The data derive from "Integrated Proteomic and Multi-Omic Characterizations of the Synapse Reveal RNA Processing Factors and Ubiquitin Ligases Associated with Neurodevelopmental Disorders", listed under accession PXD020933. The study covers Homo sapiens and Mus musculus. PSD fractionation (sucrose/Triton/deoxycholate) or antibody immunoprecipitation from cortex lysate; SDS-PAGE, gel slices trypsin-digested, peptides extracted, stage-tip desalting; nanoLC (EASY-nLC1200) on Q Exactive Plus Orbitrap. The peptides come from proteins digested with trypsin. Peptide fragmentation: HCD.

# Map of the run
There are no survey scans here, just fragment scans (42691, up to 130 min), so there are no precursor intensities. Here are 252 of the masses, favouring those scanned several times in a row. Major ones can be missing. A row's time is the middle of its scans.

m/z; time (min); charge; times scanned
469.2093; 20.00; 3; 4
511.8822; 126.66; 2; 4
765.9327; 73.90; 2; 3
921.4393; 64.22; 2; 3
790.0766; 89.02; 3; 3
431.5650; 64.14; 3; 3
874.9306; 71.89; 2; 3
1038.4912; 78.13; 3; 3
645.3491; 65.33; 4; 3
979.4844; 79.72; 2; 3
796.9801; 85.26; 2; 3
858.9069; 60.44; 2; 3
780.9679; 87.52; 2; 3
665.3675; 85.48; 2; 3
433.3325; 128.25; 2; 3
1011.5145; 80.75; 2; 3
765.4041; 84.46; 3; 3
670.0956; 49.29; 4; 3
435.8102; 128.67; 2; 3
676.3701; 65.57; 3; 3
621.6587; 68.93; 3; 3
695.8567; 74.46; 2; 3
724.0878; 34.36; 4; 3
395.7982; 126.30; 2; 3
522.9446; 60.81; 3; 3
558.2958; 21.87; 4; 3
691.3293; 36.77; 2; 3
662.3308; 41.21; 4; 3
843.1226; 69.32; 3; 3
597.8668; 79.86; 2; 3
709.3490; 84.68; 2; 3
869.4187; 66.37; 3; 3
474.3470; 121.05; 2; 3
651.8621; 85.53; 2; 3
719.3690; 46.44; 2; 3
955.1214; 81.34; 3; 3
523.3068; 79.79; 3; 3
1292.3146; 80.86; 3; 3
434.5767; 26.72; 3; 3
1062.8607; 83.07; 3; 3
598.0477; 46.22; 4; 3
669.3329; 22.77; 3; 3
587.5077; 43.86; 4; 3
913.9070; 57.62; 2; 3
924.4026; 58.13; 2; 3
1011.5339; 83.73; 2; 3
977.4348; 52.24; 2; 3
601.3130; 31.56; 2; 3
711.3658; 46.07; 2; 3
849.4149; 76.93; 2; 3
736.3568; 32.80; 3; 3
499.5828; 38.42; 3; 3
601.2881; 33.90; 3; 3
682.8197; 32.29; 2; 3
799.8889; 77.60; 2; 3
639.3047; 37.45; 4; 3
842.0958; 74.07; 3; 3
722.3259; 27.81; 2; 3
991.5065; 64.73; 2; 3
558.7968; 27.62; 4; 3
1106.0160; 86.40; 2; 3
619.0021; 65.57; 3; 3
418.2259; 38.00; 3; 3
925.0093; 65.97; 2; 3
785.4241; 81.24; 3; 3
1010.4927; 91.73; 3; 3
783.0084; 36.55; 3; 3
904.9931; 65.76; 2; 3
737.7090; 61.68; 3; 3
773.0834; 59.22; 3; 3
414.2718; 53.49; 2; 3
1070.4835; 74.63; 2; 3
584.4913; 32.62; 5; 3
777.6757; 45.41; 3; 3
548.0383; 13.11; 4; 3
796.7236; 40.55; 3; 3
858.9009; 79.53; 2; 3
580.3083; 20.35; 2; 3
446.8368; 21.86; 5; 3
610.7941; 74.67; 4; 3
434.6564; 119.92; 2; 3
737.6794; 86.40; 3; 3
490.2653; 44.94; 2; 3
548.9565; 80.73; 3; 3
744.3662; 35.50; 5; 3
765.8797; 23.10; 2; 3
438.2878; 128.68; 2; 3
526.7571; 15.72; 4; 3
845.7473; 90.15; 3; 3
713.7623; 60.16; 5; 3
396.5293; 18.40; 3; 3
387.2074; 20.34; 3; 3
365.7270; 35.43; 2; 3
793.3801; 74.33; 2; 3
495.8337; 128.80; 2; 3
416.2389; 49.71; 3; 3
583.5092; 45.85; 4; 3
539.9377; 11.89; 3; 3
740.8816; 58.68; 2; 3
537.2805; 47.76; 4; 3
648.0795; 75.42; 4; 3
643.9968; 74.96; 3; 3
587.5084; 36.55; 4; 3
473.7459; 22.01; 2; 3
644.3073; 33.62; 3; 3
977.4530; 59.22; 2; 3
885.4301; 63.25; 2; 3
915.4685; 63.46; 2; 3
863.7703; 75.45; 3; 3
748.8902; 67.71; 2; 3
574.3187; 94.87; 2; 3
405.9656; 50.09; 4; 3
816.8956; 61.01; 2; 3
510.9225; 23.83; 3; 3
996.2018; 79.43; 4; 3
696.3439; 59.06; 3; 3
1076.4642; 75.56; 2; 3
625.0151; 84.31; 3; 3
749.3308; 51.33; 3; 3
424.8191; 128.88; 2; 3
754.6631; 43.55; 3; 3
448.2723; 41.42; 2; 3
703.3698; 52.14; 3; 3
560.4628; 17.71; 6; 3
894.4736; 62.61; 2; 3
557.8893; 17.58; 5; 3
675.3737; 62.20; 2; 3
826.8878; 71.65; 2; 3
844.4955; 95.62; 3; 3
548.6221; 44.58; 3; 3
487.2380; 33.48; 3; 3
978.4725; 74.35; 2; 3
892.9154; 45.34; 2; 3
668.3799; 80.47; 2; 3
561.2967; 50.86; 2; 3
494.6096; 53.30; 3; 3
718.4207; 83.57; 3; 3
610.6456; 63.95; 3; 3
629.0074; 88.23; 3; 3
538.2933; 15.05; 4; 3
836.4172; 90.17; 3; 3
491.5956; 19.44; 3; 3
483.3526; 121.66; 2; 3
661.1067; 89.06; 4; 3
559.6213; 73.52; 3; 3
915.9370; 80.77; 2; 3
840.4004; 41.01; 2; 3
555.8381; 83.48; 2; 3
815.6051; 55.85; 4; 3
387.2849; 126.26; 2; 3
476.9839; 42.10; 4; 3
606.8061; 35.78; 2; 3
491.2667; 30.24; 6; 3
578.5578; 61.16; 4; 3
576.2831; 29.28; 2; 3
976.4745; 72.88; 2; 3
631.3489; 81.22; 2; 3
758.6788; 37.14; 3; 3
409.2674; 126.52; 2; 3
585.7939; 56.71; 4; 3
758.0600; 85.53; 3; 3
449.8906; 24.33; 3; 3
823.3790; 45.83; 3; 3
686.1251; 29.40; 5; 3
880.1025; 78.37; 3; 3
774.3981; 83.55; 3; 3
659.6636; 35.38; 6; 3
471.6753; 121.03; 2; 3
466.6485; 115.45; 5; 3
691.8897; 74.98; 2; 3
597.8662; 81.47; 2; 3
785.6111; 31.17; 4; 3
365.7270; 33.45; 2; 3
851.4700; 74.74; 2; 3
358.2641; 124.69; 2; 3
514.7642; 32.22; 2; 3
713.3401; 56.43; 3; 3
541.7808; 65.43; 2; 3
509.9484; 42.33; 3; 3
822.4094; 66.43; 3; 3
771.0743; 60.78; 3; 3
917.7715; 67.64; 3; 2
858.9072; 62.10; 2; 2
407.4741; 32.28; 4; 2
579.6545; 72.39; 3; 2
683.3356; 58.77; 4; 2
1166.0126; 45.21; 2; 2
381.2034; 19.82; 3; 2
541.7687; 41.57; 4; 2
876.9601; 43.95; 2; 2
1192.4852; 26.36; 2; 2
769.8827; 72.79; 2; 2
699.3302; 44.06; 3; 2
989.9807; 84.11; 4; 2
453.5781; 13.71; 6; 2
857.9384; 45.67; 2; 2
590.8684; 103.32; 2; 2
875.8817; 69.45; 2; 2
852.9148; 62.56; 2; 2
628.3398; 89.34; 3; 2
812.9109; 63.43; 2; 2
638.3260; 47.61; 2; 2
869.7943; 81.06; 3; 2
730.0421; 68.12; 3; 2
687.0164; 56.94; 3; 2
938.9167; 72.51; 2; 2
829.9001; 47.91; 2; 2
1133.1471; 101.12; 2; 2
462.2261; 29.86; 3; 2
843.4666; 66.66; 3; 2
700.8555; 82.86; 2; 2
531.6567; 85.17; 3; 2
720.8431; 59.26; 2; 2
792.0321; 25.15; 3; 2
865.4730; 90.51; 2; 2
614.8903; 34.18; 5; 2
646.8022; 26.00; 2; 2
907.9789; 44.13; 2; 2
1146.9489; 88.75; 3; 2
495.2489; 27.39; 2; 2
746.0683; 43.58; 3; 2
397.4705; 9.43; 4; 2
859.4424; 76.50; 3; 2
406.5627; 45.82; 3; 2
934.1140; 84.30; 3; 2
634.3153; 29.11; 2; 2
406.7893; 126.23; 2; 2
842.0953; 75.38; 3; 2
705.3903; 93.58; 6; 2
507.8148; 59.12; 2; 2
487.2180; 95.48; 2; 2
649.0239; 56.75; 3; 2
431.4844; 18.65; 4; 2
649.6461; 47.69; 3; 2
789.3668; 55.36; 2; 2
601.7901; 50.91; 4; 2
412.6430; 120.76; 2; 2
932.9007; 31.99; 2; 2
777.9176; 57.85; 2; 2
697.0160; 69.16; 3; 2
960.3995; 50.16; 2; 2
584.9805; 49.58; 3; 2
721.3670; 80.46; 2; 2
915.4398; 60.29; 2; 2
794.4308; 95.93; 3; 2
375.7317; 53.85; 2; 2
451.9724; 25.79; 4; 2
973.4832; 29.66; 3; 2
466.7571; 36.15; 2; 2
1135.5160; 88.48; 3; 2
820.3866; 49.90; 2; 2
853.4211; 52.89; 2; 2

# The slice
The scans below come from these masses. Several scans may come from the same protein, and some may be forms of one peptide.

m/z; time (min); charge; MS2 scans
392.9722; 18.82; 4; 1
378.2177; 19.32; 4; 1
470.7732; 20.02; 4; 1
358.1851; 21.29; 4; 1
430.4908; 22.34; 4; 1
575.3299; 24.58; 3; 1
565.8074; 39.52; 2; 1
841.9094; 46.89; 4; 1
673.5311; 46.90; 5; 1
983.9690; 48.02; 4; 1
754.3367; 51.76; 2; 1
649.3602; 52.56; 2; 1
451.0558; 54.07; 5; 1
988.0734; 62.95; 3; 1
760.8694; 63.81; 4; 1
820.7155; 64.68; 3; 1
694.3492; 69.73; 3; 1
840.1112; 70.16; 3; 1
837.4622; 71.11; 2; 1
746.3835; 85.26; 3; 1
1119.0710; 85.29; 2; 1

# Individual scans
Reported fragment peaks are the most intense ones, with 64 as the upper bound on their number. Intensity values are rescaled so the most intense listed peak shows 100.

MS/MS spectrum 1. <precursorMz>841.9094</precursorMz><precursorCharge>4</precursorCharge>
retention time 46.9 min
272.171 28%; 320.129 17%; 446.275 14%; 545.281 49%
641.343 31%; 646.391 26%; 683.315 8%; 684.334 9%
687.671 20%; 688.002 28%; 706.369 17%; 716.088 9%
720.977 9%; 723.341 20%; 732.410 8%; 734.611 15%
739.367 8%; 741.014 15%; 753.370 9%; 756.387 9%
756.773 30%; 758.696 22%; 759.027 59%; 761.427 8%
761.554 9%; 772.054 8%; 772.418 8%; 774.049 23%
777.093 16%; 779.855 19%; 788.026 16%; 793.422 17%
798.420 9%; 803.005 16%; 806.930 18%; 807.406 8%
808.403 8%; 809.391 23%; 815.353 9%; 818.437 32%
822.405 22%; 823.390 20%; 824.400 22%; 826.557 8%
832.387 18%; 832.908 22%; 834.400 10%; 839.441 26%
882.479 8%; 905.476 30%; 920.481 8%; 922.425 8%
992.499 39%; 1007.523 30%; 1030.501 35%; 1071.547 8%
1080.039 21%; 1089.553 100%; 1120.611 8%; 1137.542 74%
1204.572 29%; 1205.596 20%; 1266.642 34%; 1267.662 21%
Potential peptides: {"TRPASQPTPFALHHAASC[Carbamidomethyl]EVDPSSGDSISLAR picked at isotope +2": 0.90}
Protein: Calmodulin-regulated spectrin-associated protein 1 (CAMSAP1, Q5T5Y3)
Identified fragments:
446.275,y4
545.281,y11(2+)
641.343,b6
646.391,y6
758.696,b21(3+)
759.027,b21(3+) iso1
761.427,y7
798.420,b15-NH3(2+)
806.930,b15(2+)
818.437,y8
822.405,b8-NH3
839.441,b8
905.476,y9
992.499,y10
1030.501,b19(2+)
1071.547,y11-H2O
1080.039,b20(2+)
1089.553,y11
1137.542,b21(2+)
1204.572,y12
1267.662,b12

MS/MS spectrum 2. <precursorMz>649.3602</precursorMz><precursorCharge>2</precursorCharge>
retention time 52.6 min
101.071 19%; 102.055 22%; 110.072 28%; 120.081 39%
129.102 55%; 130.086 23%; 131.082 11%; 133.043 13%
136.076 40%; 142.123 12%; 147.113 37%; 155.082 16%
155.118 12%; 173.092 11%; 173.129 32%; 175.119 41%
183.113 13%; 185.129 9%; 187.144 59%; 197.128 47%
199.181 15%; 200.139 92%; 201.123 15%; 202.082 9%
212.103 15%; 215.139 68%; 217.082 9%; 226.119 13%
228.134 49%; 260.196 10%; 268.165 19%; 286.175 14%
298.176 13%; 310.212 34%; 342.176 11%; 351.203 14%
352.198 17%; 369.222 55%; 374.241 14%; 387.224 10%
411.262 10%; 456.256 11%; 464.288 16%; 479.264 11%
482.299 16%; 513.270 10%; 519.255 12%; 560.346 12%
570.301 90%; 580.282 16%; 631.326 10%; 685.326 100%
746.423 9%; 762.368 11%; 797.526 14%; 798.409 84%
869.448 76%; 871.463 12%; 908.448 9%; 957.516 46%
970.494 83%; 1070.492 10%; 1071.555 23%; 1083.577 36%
Potential peptides: {"LTLTALDGGSPPR": 0.99}
Protein: Protocadherin beta-2 (PCDHB2, Q9Y5E7) (or a close relative)
Identified fragments:
155.082,int. TA-H2O
173.092,int. TA
175.119,y1
185.129,int. AL
187.144,a2
197.128,b2-H2O
202.082,int. GGS
215.139,b2
268.165,int. LTA-H2O
286.175,int. LTA
310.212,b3-H2O
352.198,y3-NH3
369.222,y3
387.224,int. TLTA
411.262,b4-H2O
456.256,y4
482.299,b5-H2O
570.301,y6
685.326,y7
798.409,y8
869.448,y9
970.494,y10
1083.577,y11

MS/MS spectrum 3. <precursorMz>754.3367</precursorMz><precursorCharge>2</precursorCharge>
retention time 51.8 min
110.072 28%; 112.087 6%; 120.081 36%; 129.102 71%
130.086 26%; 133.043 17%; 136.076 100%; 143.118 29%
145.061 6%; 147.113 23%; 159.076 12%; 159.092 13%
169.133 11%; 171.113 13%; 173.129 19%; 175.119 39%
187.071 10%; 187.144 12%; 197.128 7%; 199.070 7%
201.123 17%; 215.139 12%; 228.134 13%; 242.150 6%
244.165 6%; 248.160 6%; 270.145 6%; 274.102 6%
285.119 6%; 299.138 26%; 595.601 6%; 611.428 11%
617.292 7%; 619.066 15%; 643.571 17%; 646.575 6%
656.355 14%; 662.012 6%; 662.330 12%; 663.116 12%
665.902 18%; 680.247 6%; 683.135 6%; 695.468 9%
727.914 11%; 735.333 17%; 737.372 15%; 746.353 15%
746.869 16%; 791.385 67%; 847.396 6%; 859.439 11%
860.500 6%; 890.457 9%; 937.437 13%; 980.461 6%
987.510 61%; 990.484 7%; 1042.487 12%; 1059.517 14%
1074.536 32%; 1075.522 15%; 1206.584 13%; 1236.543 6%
Potential peptides: {"SGEC[Carbamidomethyl]SPVPMGSFPR": 0.99}
Protein: Adenomatous polyposis coli protein (APC, P25054)
Identified fragments:
112.087,imm R-NH3
120.081,imm F
133.043,imm C(cam)
145.061,b2
175.119,y1
274.102,b3
791.385,y7
890.457,y8
987.510,y9
1074.536,y10

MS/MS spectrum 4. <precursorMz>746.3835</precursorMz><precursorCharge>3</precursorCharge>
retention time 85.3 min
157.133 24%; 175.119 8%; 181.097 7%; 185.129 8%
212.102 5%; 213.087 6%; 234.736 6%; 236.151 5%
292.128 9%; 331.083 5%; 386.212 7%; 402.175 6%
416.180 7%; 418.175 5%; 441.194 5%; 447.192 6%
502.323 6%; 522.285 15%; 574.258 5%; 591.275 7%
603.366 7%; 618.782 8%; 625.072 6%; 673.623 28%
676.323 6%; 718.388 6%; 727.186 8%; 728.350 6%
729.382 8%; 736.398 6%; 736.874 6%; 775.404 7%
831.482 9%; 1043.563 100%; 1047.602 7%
Potential peptides: {"AIQTDFVQYQPDLDTILEK": 0.90}
Protein: Syntaphilin (SNPH, O15079)
Identified fragments:
157.133,a2
185.129,b2
213.087,int. PD
292.128,int. QY
502.323,y4
522.285,y9(2+)
603.366,y5
676.323,b6
775.404,b7
831.482,y7
1043.563,y9

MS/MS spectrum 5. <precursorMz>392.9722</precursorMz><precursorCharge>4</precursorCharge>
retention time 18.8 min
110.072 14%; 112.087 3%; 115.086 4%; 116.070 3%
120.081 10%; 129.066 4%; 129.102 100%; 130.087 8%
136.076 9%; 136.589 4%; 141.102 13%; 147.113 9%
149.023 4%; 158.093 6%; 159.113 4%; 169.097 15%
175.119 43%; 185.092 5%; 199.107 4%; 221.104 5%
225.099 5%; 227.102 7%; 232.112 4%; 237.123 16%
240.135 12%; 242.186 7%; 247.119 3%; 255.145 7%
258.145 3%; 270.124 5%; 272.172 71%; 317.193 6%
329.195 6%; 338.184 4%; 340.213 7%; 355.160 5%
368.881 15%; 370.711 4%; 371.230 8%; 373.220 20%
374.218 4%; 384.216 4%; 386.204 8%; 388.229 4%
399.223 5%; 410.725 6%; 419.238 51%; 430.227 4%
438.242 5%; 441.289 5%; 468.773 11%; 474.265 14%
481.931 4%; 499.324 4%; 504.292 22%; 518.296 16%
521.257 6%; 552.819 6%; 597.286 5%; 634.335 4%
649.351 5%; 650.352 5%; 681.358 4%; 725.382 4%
Potential peptides: {"IKELKPEQETTPR": 0.99}
Protein: Band 4.1-like protein 1 (EPB41L1, Q9H4G0)
Identified fragments:
112.087,imm R-NH3
136.589,y2(2+)
158.093,y1-NH3
175.119,y1
242.186,b2
255.145,y2-NH3
272.172,y2
355.160,int. PEQ
371.230,b3
373.220,y3
474.265,y4
499.324,int. KELK
649.351,b11(2+)

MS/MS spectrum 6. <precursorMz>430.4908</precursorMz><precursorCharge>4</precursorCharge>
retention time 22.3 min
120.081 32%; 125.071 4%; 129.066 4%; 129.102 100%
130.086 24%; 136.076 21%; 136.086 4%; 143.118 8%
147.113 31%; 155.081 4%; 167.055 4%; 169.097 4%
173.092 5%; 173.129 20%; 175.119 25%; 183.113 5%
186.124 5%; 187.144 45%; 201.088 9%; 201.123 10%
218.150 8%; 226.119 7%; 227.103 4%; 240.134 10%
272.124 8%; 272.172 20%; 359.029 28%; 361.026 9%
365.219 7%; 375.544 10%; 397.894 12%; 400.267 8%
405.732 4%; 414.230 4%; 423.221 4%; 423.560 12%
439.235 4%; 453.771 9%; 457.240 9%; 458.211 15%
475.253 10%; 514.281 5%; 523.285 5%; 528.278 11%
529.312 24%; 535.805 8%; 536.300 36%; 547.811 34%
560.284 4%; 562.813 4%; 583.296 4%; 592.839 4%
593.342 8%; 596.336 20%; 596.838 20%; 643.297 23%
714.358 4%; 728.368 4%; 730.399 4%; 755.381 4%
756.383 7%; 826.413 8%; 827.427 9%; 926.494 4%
Potential peptides: {"GKAEAAPPLRPEHFAK": 0.99}
Protein: Calmodulin-regulated spectrin-associated protein 1 (CAMSAP1, Q5T5Y3)
Identified fragments:
120.081,b3-H2O(2+)
129.102,y1-H2O
130.086,y1-NH3
147.113,y1
169.097,b2-NH3
183.113,y3(2+)
186.124,b2
201.123,y2-NH3
218.150,y2
240.134,b3-NH3
272.124,int. AEA
365.219,y3
397.894,y10(3+)
439.235,b5-H2O
457.240,b5
528.278,b6
535.805,b11-H2O(2+)
536.300,b11-NH3(2+)
547.811,y9(2+)
593.342,int. PLRPE
596.336,y10(2+)
596.838,y10(2+) iso1
728.368,y6
730.399,int. PLRPEH
Probable second peptide in the scan: RWDQGLEKPR, 3+, precursor 428.90. Ions: y1 175.119, y2 272.172, y3 400.267, y4 529.312, b5 643.297, b6 756.383

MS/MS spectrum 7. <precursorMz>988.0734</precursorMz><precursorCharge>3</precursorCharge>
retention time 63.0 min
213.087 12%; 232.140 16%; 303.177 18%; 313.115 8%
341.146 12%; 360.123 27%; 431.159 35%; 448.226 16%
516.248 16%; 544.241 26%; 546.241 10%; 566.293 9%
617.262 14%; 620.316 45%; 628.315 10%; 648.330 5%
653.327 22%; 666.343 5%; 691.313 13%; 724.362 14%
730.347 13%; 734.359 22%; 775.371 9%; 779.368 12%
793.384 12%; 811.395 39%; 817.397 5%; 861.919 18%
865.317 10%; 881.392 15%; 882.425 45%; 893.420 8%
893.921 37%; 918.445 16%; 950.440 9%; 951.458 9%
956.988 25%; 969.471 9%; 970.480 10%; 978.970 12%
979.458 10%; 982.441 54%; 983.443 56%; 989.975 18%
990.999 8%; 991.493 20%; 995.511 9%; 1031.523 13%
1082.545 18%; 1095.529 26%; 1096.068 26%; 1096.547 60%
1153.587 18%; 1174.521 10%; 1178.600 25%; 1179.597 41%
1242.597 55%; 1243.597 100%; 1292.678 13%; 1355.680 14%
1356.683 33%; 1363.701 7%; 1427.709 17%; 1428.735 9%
Potential peptides: no reliable match

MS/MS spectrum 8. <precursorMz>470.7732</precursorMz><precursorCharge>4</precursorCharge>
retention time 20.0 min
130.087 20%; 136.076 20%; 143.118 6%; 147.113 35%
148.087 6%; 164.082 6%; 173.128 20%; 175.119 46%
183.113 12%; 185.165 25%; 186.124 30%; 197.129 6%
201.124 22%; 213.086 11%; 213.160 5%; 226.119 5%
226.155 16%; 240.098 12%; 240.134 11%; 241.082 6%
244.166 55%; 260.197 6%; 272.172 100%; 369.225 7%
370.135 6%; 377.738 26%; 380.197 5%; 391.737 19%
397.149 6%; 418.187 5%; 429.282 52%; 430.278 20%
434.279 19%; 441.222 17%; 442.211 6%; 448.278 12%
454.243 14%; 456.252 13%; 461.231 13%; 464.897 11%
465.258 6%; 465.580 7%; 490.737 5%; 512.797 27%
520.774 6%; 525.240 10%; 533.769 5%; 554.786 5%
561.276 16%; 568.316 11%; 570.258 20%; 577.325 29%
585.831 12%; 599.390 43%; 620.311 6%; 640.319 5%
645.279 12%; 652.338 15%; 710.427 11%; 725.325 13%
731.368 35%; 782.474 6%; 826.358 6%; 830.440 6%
Potential peptides: {"RKQQQILEEQGLGKPK": 0.99}
Protein: Calmodulin-regulated spectrin-associated protein 1 (CAMSAP1, Q5T5Y3)
Identified fragments:
130.087,y1-NH3
147.113,y1
226.155,y2-H2O
244.166,y2
391.737,b6(2+)
429.282,y4
448.278,b7(2+)
512.797,b8(2+)
568.316,b9-H2O(2+)
577.325,b9(2+)
599.390,y6
710.427,y7-NH3
782.474,b6

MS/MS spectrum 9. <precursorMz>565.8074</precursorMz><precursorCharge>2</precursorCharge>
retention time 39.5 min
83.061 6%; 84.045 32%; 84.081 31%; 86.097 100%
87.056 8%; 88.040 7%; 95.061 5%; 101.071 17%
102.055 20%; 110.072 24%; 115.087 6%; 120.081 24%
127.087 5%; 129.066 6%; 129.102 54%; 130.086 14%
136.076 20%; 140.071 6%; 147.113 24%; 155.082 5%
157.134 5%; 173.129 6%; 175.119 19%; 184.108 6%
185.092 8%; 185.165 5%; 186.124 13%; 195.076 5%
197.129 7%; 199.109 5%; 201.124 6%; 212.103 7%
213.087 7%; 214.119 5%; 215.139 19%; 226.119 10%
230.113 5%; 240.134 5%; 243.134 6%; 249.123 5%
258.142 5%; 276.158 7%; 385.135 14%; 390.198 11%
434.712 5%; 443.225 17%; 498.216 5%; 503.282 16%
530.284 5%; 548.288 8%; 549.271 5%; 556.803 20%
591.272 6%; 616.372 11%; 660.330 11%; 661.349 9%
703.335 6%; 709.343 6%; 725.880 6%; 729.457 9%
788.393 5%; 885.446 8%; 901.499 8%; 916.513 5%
Potential peptides: {"QTGDLLLNEK": 0.85, "QTGDLLINEK": 0.10}
Protein: Protocadherin beta-2 (PCDHB2, Q9Y5E7) (or a close relative)
Identified fragments, taking the likeliest candidate:
84.045,imm E-H2O
84.081,imm K-NH3
86.097,imm L/I
87.056,imm N
88.040,imm D
101.071,a1
102.055,imm E
129.102,y1-H2O
130.086,y1-NH3
147.113,y1
212.103,b2-H2O
213.087,b2-NH3
230.113,b2
258.142,y2-H2O
276.158,y2
385.135,b4-NH3
390.198,y3
498.216,b5-NH3
503.282,y4
556.803,parent-H2O(2+)
616.372,y5
729.457,y6
901.499,y8

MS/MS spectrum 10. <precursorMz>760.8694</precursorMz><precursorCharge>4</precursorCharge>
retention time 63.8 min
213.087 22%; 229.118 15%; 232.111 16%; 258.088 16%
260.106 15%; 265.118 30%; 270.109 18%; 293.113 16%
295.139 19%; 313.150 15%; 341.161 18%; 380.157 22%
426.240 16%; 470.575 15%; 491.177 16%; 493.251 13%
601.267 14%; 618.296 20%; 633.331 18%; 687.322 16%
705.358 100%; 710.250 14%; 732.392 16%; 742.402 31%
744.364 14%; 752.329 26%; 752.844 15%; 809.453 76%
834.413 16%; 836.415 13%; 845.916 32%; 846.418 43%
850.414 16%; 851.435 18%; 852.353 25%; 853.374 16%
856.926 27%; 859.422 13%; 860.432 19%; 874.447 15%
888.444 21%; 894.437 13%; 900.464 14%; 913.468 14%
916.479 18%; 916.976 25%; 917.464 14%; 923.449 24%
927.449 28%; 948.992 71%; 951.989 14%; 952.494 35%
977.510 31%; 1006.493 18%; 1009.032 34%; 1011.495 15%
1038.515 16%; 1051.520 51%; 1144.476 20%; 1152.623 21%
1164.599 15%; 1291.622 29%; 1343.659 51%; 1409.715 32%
Potential peptides: {"DRQAFSM[Oxidation]YEPGSALKPFGGPPGDELTTR": 0.90}
Protein: ARF GTPase-activating protein GIT1 (GIT1, Q9Y2X7)
Identified fragments:
493.251,y9(2+)
601.267,b5-NH3
618.296,b5
687.322,b6-H2O
852.353,b7
888.444,y8
900.464,y18(2+)
948.992,y19(2+)
1144.476,b9
1343.659,y13

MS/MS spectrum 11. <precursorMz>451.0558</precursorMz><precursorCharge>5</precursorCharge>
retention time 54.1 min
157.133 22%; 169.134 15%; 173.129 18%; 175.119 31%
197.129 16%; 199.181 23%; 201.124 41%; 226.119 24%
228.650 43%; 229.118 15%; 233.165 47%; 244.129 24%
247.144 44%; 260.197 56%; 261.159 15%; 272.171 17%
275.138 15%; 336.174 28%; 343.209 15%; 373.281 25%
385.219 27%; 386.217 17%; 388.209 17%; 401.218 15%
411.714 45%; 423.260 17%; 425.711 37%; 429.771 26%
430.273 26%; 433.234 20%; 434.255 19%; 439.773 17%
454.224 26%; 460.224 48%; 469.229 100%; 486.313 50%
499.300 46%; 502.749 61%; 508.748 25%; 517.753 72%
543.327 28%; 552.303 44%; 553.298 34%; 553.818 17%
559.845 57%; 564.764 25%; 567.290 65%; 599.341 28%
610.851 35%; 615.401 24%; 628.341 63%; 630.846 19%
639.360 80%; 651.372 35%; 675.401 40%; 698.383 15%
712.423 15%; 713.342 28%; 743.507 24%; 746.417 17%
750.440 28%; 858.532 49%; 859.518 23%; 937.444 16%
Potential peptides: {"IRDVNDHSPVFLDKEILLK": 0.99}
Protein: Protocadherin beta-2 (PCDHB2, Q9Y5E7)
Identified fragments:
260.197,y2
373.281,y3
385.219,b3
425.711,b7(2+)
429.771,y7(2+)
430.273,y7(2+) iso1
460.224,b8-H2O(2+)
469.229,b8(2+)
486.313,y8(2+)
508.748,b9-H2O(2+)
517.753,b9(2+)
559.845,y9(2+)
567.290,b10(2+)
615.401,y5
743.507,y6
858.532,y7
937.444,b8
Probable second peptide in the scan: AGNLDKVVEYLK, 3+, precursor 450.26. Ions: y3 423.260, y4 552.303, y5 651.372, b7 698.383, y6 750.440

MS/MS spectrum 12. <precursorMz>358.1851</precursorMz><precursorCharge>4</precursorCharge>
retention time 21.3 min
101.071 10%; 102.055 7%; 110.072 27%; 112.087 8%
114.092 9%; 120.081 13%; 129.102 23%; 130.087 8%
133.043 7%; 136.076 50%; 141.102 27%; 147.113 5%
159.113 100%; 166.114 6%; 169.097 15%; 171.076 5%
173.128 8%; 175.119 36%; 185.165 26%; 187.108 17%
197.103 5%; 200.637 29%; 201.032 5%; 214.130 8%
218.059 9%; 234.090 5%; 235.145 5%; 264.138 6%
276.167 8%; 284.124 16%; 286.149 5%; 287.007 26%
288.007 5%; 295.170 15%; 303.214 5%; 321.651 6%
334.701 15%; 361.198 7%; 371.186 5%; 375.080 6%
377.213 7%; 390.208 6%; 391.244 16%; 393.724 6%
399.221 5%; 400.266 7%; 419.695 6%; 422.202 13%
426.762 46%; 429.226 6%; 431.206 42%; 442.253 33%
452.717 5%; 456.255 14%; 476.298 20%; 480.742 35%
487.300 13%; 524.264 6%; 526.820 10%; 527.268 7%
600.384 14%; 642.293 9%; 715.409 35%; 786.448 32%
Potential peptides: {"GC[Carbamidomethyl]C[Carbamidomethyl]TVALHSIRR": 0.99}
Protein: Syntaphilin (SNPH, O15079)
Identified fragments:
110.072,imm H
112.087,imm R-NH3
133.043,imm C(cam)
166.114,y2(2+)
175.119,y1
218.059,b2
334.701,y5(2+)
391.244,y6(2+)
426.762,y7(2+)
476.298,y8(2+)
526.820,y9(2+)

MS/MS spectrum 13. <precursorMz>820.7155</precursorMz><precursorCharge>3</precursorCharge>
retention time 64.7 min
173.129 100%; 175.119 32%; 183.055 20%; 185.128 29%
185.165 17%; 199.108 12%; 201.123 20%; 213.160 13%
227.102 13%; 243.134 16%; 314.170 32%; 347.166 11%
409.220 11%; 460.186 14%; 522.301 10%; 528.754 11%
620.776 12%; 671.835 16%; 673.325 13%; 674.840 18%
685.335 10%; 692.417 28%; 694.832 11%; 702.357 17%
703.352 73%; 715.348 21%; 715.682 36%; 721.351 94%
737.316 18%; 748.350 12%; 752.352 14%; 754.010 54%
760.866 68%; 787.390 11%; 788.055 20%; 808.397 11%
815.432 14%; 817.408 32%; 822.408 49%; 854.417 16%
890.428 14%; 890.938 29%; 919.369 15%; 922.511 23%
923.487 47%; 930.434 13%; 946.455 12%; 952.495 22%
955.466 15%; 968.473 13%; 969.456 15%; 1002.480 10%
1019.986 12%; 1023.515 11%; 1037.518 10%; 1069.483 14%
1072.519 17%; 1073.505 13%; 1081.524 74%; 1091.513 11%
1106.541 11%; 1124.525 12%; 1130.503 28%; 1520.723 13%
Potential peptides: {"SLPELDRDKSDS[Phospho]DTEGLLFSR": 0.65, "SLPELDRDKS[Phospho]DSDTEGLLFSR": 0.30}
Protein: Band 4.1-like protein 1 (EPB41L1, Q9H4G0)
Identified fragments, taking the likeliest candidate:
173.129,a2
175.119,y1
201.123,b2
409.220,y3
522.301,y4
692.417,y6
754.010,y19(3+)
788.055,parent-H3PO4(3+)
854.417,y15-H3PO4(2+)
922.511,y8
968.473,y17-H3PO4(2+)
1037.518,y9
1081.524,y19-H3PO4(2+)
1106.541,y10-H3PO4
1130.503,y19(2+)

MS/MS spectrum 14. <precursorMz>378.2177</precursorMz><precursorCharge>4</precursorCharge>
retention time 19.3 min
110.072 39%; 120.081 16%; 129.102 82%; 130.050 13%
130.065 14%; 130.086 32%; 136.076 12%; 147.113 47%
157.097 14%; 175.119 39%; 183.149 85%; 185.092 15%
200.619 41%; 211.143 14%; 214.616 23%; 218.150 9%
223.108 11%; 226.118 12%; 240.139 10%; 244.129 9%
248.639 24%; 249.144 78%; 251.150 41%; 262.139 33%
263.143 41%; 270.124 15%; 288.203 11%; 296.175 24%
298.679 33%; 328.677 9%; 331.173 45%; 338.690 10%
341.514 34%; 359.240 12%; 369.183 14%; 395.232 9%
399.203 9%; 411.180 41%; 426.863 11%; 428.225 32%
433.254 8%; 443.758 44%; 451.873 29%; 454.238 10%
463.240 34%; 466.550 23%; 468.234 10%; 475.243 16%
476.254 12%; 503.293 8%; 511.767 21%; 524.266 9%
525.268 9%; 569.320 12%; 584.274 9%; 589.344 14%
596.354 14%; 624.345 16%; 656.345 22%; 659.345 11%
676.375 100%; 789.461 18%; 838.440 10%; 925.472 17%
Potential peptides: {"SSRPPVPISNATKR": 0.99}
Protein: Calmodulin-regulated spectrin-associated protein 1 (CAMSAP1, Q5T5Y3)
Identified fragments:
175.119,y1
214.616,b4(2+)
263.143,b5(2+)
296.175,y8(3+)
331.173,b3
338.690,y6(2+)
395.232,y7(2+)
428.225,b4
443.758,y8(2+)
589.344,y5
596.354,a6
624.345,b6
659.345,y6-NH3
676.375,y6
789.461,y7

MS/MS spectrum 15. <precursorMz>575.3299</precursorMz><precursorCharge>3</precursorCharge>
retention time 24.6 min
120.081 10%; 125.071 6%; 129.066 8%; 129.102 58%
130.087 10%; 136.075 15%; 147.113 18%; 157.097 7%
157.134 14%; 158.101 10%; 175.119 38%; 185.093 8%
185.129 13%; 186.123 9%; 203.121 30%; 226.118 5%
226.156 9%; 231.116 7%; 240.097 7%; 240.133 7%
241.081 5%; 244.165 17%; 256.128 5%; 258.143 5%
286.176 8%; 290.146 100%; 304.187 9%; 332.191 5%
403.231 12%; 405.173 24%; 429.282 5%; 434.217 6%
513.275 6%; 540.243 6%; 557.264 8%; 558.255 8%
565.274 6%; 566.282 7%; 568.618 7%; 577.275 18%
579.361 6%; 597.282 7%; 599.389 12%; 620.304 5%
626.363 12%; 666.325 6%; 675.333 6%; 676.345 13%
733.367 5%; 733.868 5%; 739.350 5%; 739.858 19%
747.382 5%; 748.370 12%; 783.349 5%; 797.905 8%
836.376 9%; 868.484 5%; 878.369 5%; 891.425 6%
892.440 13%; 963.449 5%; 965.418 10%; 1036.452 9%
Against scan 8, this peptide measures about 156.10 Da lighter. Recurring here: that scan's y1, y2, y4 and y6. Moved by the same mass: scan 8's b6 to 626.363 (b5 here).
Potential peptides: {"KQQQILEEQGLGKPK": 0.90}
Protein: Calmodulin-regulated spectrin-associated protein 1 (CAMSAP1, Q5T5Y3)
Identified fragments:
120.081,b2-H2O(2+)
129.102,y1-H2O
130.087,y1-NH3
147.113,y1
226.156,y2-H2O
240.133,b2-NH3
244.165,y2
429.282,y4
513.275,b4
599.389,y6
626.363,b5
868.484,b7

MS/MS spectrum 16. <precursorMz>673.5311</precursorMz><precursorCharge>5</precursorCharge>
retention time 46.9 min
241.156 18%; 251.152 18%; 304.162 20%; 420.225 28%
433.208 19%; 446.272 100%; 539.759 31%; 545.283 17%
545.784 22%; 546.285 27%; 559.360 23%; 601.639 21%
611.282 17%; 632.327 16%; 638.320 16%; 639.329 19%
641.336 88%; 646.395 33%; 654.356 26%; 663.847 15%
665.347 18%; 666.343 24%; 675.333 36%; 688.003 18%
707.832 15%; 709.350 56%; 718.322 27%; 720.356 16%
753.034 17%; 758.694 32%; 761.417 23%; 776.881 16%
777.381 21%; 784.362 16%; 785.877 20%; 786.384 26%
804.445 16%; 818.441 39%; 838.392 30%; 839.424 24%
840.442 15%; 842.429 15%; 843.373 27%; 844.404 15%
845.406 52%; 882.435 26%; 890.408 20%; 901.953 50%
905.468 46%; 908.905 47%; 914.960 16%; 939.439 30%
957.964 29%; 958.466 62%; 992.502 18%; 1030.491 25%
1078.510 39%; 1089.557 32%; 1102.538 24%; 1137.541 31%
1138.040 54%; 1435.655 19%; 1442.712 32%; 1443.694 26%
Potential peptides: {"TRPASQPTPFALHHAASC[Carbamidomethyl]EVDPSSGDSISLAR picked at isotope +1": 0.90}
Protein: Calmodulin-regulated spectrin-associated protein 1 (CAMSAP1, Q5T5Y3)
Identified fragments:
420.225,b8(2+)
446.272,y4
545.283,y11(2+)
545.784,y11(2+) iso1
546.285,y11(2+) iso2
559.360,y5
641.336,b6
646.395,y6
720.356,b20(3+)
758.694,b21(3+)
761.417,y7
818.441,y8
839.424,b8
842.429,b16(2+)
905.468,y9
992.502,y10
1030.491,b19(2+)
1089.557,y11
1137.541,b21(2+)
1138.040,b21(2+) iso1

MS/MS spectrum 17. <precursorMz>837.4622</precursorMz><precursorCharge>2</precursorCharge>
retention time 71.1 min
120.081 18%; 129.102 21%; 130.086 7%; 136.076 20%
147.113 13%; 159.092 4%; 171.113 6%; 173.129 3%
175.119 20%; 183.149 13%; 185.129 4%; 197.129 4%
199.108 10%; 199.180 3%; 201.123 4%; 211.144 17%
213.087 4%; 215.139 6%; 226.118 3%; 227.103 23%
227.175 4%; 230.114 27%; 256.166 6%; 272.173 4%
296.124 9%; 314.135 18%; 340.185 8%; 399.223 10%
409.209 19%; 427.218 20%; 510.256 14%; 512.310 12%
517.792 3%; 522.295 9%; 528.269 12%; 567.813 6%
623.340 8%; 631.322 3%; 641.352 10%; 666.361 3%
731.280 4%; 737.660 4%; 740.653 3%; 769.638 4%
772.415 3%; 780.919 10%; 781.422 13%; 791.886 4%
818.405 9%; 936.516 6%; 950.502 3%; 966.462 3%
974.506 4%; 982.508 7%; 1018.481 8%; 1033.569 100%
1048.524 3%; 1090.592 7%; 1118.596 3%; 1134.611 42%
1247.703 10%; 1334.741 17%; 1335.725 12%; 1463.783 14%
Potential peptides: {"IPESITPGTTFLIER": 0.99}
Protein: Protocadherin beta-2 (PCDHB2, Q9Y5E7)
Identified fragments:
120.081,imm F
171.113,int. TP-CO
173.129,int. SI-CO
175.119,y1
183.149,a2
197.129,int. IT-H2O
199.108,int. TP
199.180,int. LI-CO
201.123,int. SI
211.144,b2
215.139,int. IT
227.103,int. PE
227.175,int. LI
296.124,int. PES-H2O
314.135,int. PES
340.185,b3
399.223,a4
409.209,b4-H2O
427.218,b4
522.295,b5-H2O
528.269,int. PESIT
567.813,y10(2+)
623.340,b6-H2O
641.352,b6
780.919,y14(2+)
781.422,y14(2+) iso1
936.516,y8
1033.569,y9
1134.611,y10
1247.703,y11
1334.741,y12
1463.783,y13

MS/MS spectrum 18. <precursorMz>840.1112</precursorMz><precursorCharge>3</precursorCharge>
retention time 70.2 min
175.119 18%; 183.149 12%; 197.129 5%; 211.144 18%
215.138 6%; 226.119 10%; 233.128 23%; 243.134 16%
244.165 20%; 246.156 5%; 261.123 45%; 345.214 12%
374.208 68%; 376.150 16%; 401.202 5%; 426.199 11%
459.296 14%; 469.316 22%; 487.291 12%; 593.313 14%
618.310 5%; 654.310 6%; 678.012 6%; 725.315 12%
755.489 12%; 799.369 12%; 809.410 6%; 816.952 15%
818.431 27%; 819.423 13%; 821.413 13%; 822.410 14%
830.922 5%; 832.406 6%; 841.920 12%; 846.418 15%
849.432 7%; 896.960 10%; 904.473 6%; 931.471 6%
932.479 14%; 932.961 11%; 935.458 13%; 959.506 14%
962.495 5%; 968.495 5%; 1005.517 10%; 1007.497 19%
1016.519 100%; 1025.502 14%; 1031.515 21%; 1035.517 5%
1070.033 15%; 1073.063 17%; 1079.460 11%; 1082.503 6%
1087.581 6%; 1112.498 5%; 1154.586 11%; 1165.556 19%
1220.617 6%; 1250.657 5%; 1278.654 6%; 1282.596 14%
Potential peptides: {"IPYLPAAGEVEQYKLVESADTPK": 0.99}
Protein: Protein ELFN1 (ELFN1, P0C7U0)
Identified fragments:
183.149,a2
211.144,b2
244.165,y2
345.214,y3
374.208,b3
426.199,int. PAAGE
459.296,a4
487.291,b4
618.310,y6
846.418,y8
896.960,y16(2+)
932.479,y17(2+)
959.506,y9
1007.497,y19-H2O(2+)
1016.519,y19(2+)
1073.063,y20(2+)
1087.581,y10
1154.586,y21(2+)
1250.657,y11

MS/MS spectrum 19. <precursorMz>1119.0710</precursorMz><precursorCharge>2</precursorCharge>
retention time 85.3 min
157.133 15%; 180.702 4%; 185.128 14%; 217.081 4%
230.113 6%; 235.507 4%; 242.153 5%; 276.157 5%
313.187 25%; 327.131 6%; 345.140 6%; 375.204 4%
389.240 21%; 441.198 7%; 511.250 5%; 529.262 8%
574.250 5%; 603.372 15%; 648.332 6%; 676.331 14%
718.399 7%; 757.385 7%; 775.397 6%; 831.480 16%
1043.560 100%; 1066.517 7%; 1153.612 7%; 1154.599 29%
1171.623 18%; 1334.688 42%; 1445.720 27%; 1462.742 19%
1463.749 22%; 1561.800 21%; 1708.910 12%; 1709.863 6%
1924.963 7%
Same neutral mass as scan 4, in a different charge state and at about the same time. Shared peaks include scan 4's b2, b6, b7, y5, y7 and y9.
Potential peptides: {"AIQTDFVQYQPDLDTILEK": 0.99}
Protein: Syntaphilin (SNPH, O15079)
Identified fragments:
157.133,a2
185.128,b2
217.081,int. TD
230.113,int. QT
276.157,y2
313.187,b3
327.131,int. QTD-H2O
345.140,int. QTD
375.204,int. FVQ
389.240,y3
441.198,int. PDLD
511.250,b5-H2O
529.262,b5
603.372,y5
648.332,a6
676.331,b6
718.399,y6
757.385,b7-H2O
775.397,b7
831.480,y7
1043.560,y9
1066.517,b9
1153.612,y10-H2O
1154.599,y10-NH3
1171.623,y10
1334.688,y11
1445.720,y12-NH3
1462.742,y12
1463.749,y12 iso1
1561.800,y13
1924.963,y16

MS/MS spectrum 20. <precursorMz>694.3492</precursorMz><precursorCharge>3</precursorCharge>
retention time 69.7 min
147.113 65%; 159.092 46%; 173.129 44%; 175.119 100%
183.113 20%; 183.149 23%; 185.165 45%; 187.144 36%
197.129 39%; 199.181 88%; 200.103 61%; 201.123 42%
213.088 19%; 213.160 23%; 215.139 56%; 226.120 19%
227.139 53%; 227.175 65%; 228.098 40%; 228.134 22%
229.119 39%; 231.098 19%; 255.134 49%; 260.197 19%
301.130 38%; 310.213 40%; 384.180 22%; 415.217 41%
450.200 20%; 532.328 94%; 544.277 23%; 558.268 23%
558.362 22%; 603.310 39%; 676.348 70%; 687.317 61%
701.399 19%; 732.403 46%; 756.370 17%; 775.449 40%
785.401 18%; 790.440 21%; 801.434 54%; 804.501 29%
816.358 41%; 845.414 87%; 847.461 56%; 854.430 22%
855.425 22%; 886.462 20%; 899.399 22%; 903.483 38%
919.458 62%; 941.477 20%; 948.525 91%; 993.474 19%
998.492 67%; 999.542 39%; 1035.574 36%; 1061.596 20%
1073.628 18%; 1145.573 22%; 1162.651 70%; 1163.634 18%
Potential peptides: {"HYSVAEETESGSFVANLLK": 0.90}
Protein: Protocadherin beta-2 (PCDHB2, Q9Y5E7)
Identified fragments:
147.113,y1
187.144,y3(2+)
260.197,y2
301.130,b2
450.200,b8-H2O(2+)
558.268,b5
558.362,y5
687.317,b6
804.501,y7
816.358,b7
899.399,b8-H2O
1035.574,y10

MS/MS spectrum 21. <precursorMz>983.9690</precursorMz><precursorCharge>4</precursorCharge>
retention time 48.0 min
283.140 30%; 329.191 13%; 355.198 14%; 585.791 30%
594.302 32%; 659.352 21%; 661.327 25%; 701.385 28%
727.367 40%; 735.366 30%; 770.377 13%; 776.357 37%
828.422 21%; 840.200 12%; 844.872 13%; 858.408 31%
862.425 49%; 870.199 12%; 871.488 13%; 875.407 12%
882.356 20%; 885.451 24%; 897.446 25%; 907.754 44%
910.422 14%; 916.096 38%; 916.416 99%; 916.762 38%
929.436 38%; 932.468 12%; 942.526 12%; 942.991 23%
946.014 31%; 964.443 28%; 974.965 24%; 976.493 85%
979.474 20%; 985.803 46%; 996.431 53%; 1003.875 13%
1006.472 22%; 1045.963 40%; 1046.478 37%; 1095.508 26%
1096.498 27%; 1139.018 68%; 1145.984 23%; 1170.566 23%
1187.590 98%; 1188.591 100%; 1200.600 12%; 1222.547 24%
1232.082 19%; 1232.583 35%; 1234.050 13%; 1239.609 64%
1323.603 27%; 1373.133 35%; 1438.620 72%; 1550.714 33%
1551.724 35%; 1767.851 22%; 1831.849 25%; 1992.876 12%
Potential peptides: {"GPTPQRPGANPNPGQSVSVVC[Carbamidomethyl]PM[Oxidation]EEEEEAAVAEKEPK picked at isotope +1": 0.90}
Protein: Syntaphilin (SNPH, O15079)
Identified fragments:
283.140,int. ANP
355.198,y3-H2O
585.791,b12-NH3(2+)
594.302,b12(2+)
701.385,y6
735.366,b15(2+)
770.377,b16-NH3(2+)
828.422,b17(2+)
871.488,y8
916.416,y16(2+)
942.526,y9
976.493,b10
979.474,parent-NH3(4+)
996.431,y17(2+)
1045.963,y18(2+)
1095.508,y19(2+)
1139.018,y20(2+)
1170.566,b12-NH3
1187.590,b12
1188.591,b12 iso1
1200.600,y11
1232.082,y22(2+)
1232.583,y22(2+) iso1
1373.133,y25(2+)
1831.849,y16

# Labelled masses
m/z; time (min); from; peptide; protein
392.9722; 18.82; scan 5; IKELKPEQETTPR; EPB41L1
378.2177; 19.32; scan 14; SSRPPVPISNATKR; CAMSAP1
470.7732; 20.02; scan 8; RKQQQILEEQGLGKPK; CAMSAP1
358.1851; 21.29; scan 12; GC[Carbamidomethyl]C[Carbamidomethyl]TVALHSIRR; SNPH
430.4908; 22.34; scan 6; GKAEAAPPLRPEHFAK; CAMSAP1
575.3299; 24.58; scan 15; KQQQILEEQGLGKPK; CAMSAP1
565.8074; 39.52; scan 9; QTGDLLLNEK; PCDHB2 (or a close relative)
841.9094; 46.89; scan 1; TRPASQPTPFALHHAASC[Carbamidomethyl]EVDPSSGDSISLAR picked at isotope +2; CAMSAP1
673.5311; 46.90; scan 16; TRPASQPTPFALHHAASC[Carbamidomethyl]EVDPSSGDSISLAR picked at isotope +1; CAMSAP1
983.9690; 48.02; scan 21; GPTPQRPGANPNPGQSVSVVC[Carbamidomethyl]PM[Oxidation]EEEEEAAVAEKEPK picked at isotope +1; SNPH
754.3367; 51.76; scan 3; SGEC[Carbamidomethyl]SPVPMGSFPR; APC
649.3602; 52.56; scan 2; LTLTALDGGSPPR; PCDHB2 (or a close relative)
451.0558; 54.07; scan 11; IRDVNDHSPVFLDKEILLK; PCDHB2
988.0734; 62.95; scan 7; unknown; -
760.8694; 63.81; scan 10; DRQAFSM[Oxidation]YEPGSALKPFGGPPGDELTTR; GIT1
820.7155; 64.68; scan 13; SLPELDRDKSDS[Phospho]DTEGLLFSR (site uncertain); EPB41L1
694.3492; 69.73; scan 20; HYSVAEETESGSFVANLLK; PCDHB2
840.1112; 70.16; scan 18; IPYLPAAGEVEQYKLVESADTPK; ELFN1
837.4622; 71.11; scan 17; IPESITPGTTFLIER; PCDHB2
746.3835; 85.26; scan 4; AIQTDFVQYQPDLDTILEK; SNPH
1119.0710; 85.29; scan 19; AIQTDFVQYQPDLDTILEK; SNPH

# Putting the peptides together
- Scans 1, 6, 8, 14, 15 and 16: 5 peptides of Calmodulin-regulated spectrin-associated protein 1 (CAMSAP1, Q5T5Y3). These scans cover residues 357-370, 466-497, 922-937 and 1347-1362 of its 1602 residues.
- Scans 2, 9, 11, 17 and 20: 5 peptides of Protocadherin beta-2 (PCDHB2, Q9Y5E7). These scans cover residues 34-52, 82-91, 125-158 and 212-224 of its 798 residues. 2 of the peptides could also come from a close relative.
- Scans 4, 12, 19 and 21: 3 peptides of Syntaphilin (SNPH, O15079). These scans cover residues 313-331, 382-418 and 463-474 of its 494 residues.
- Scans 5 and 13: 2 peptides of Band 4.1-like protein 1 (EPB41L1, Q9H4G0). These scans cover residues 479-491 and 639-659 of its 881 residues.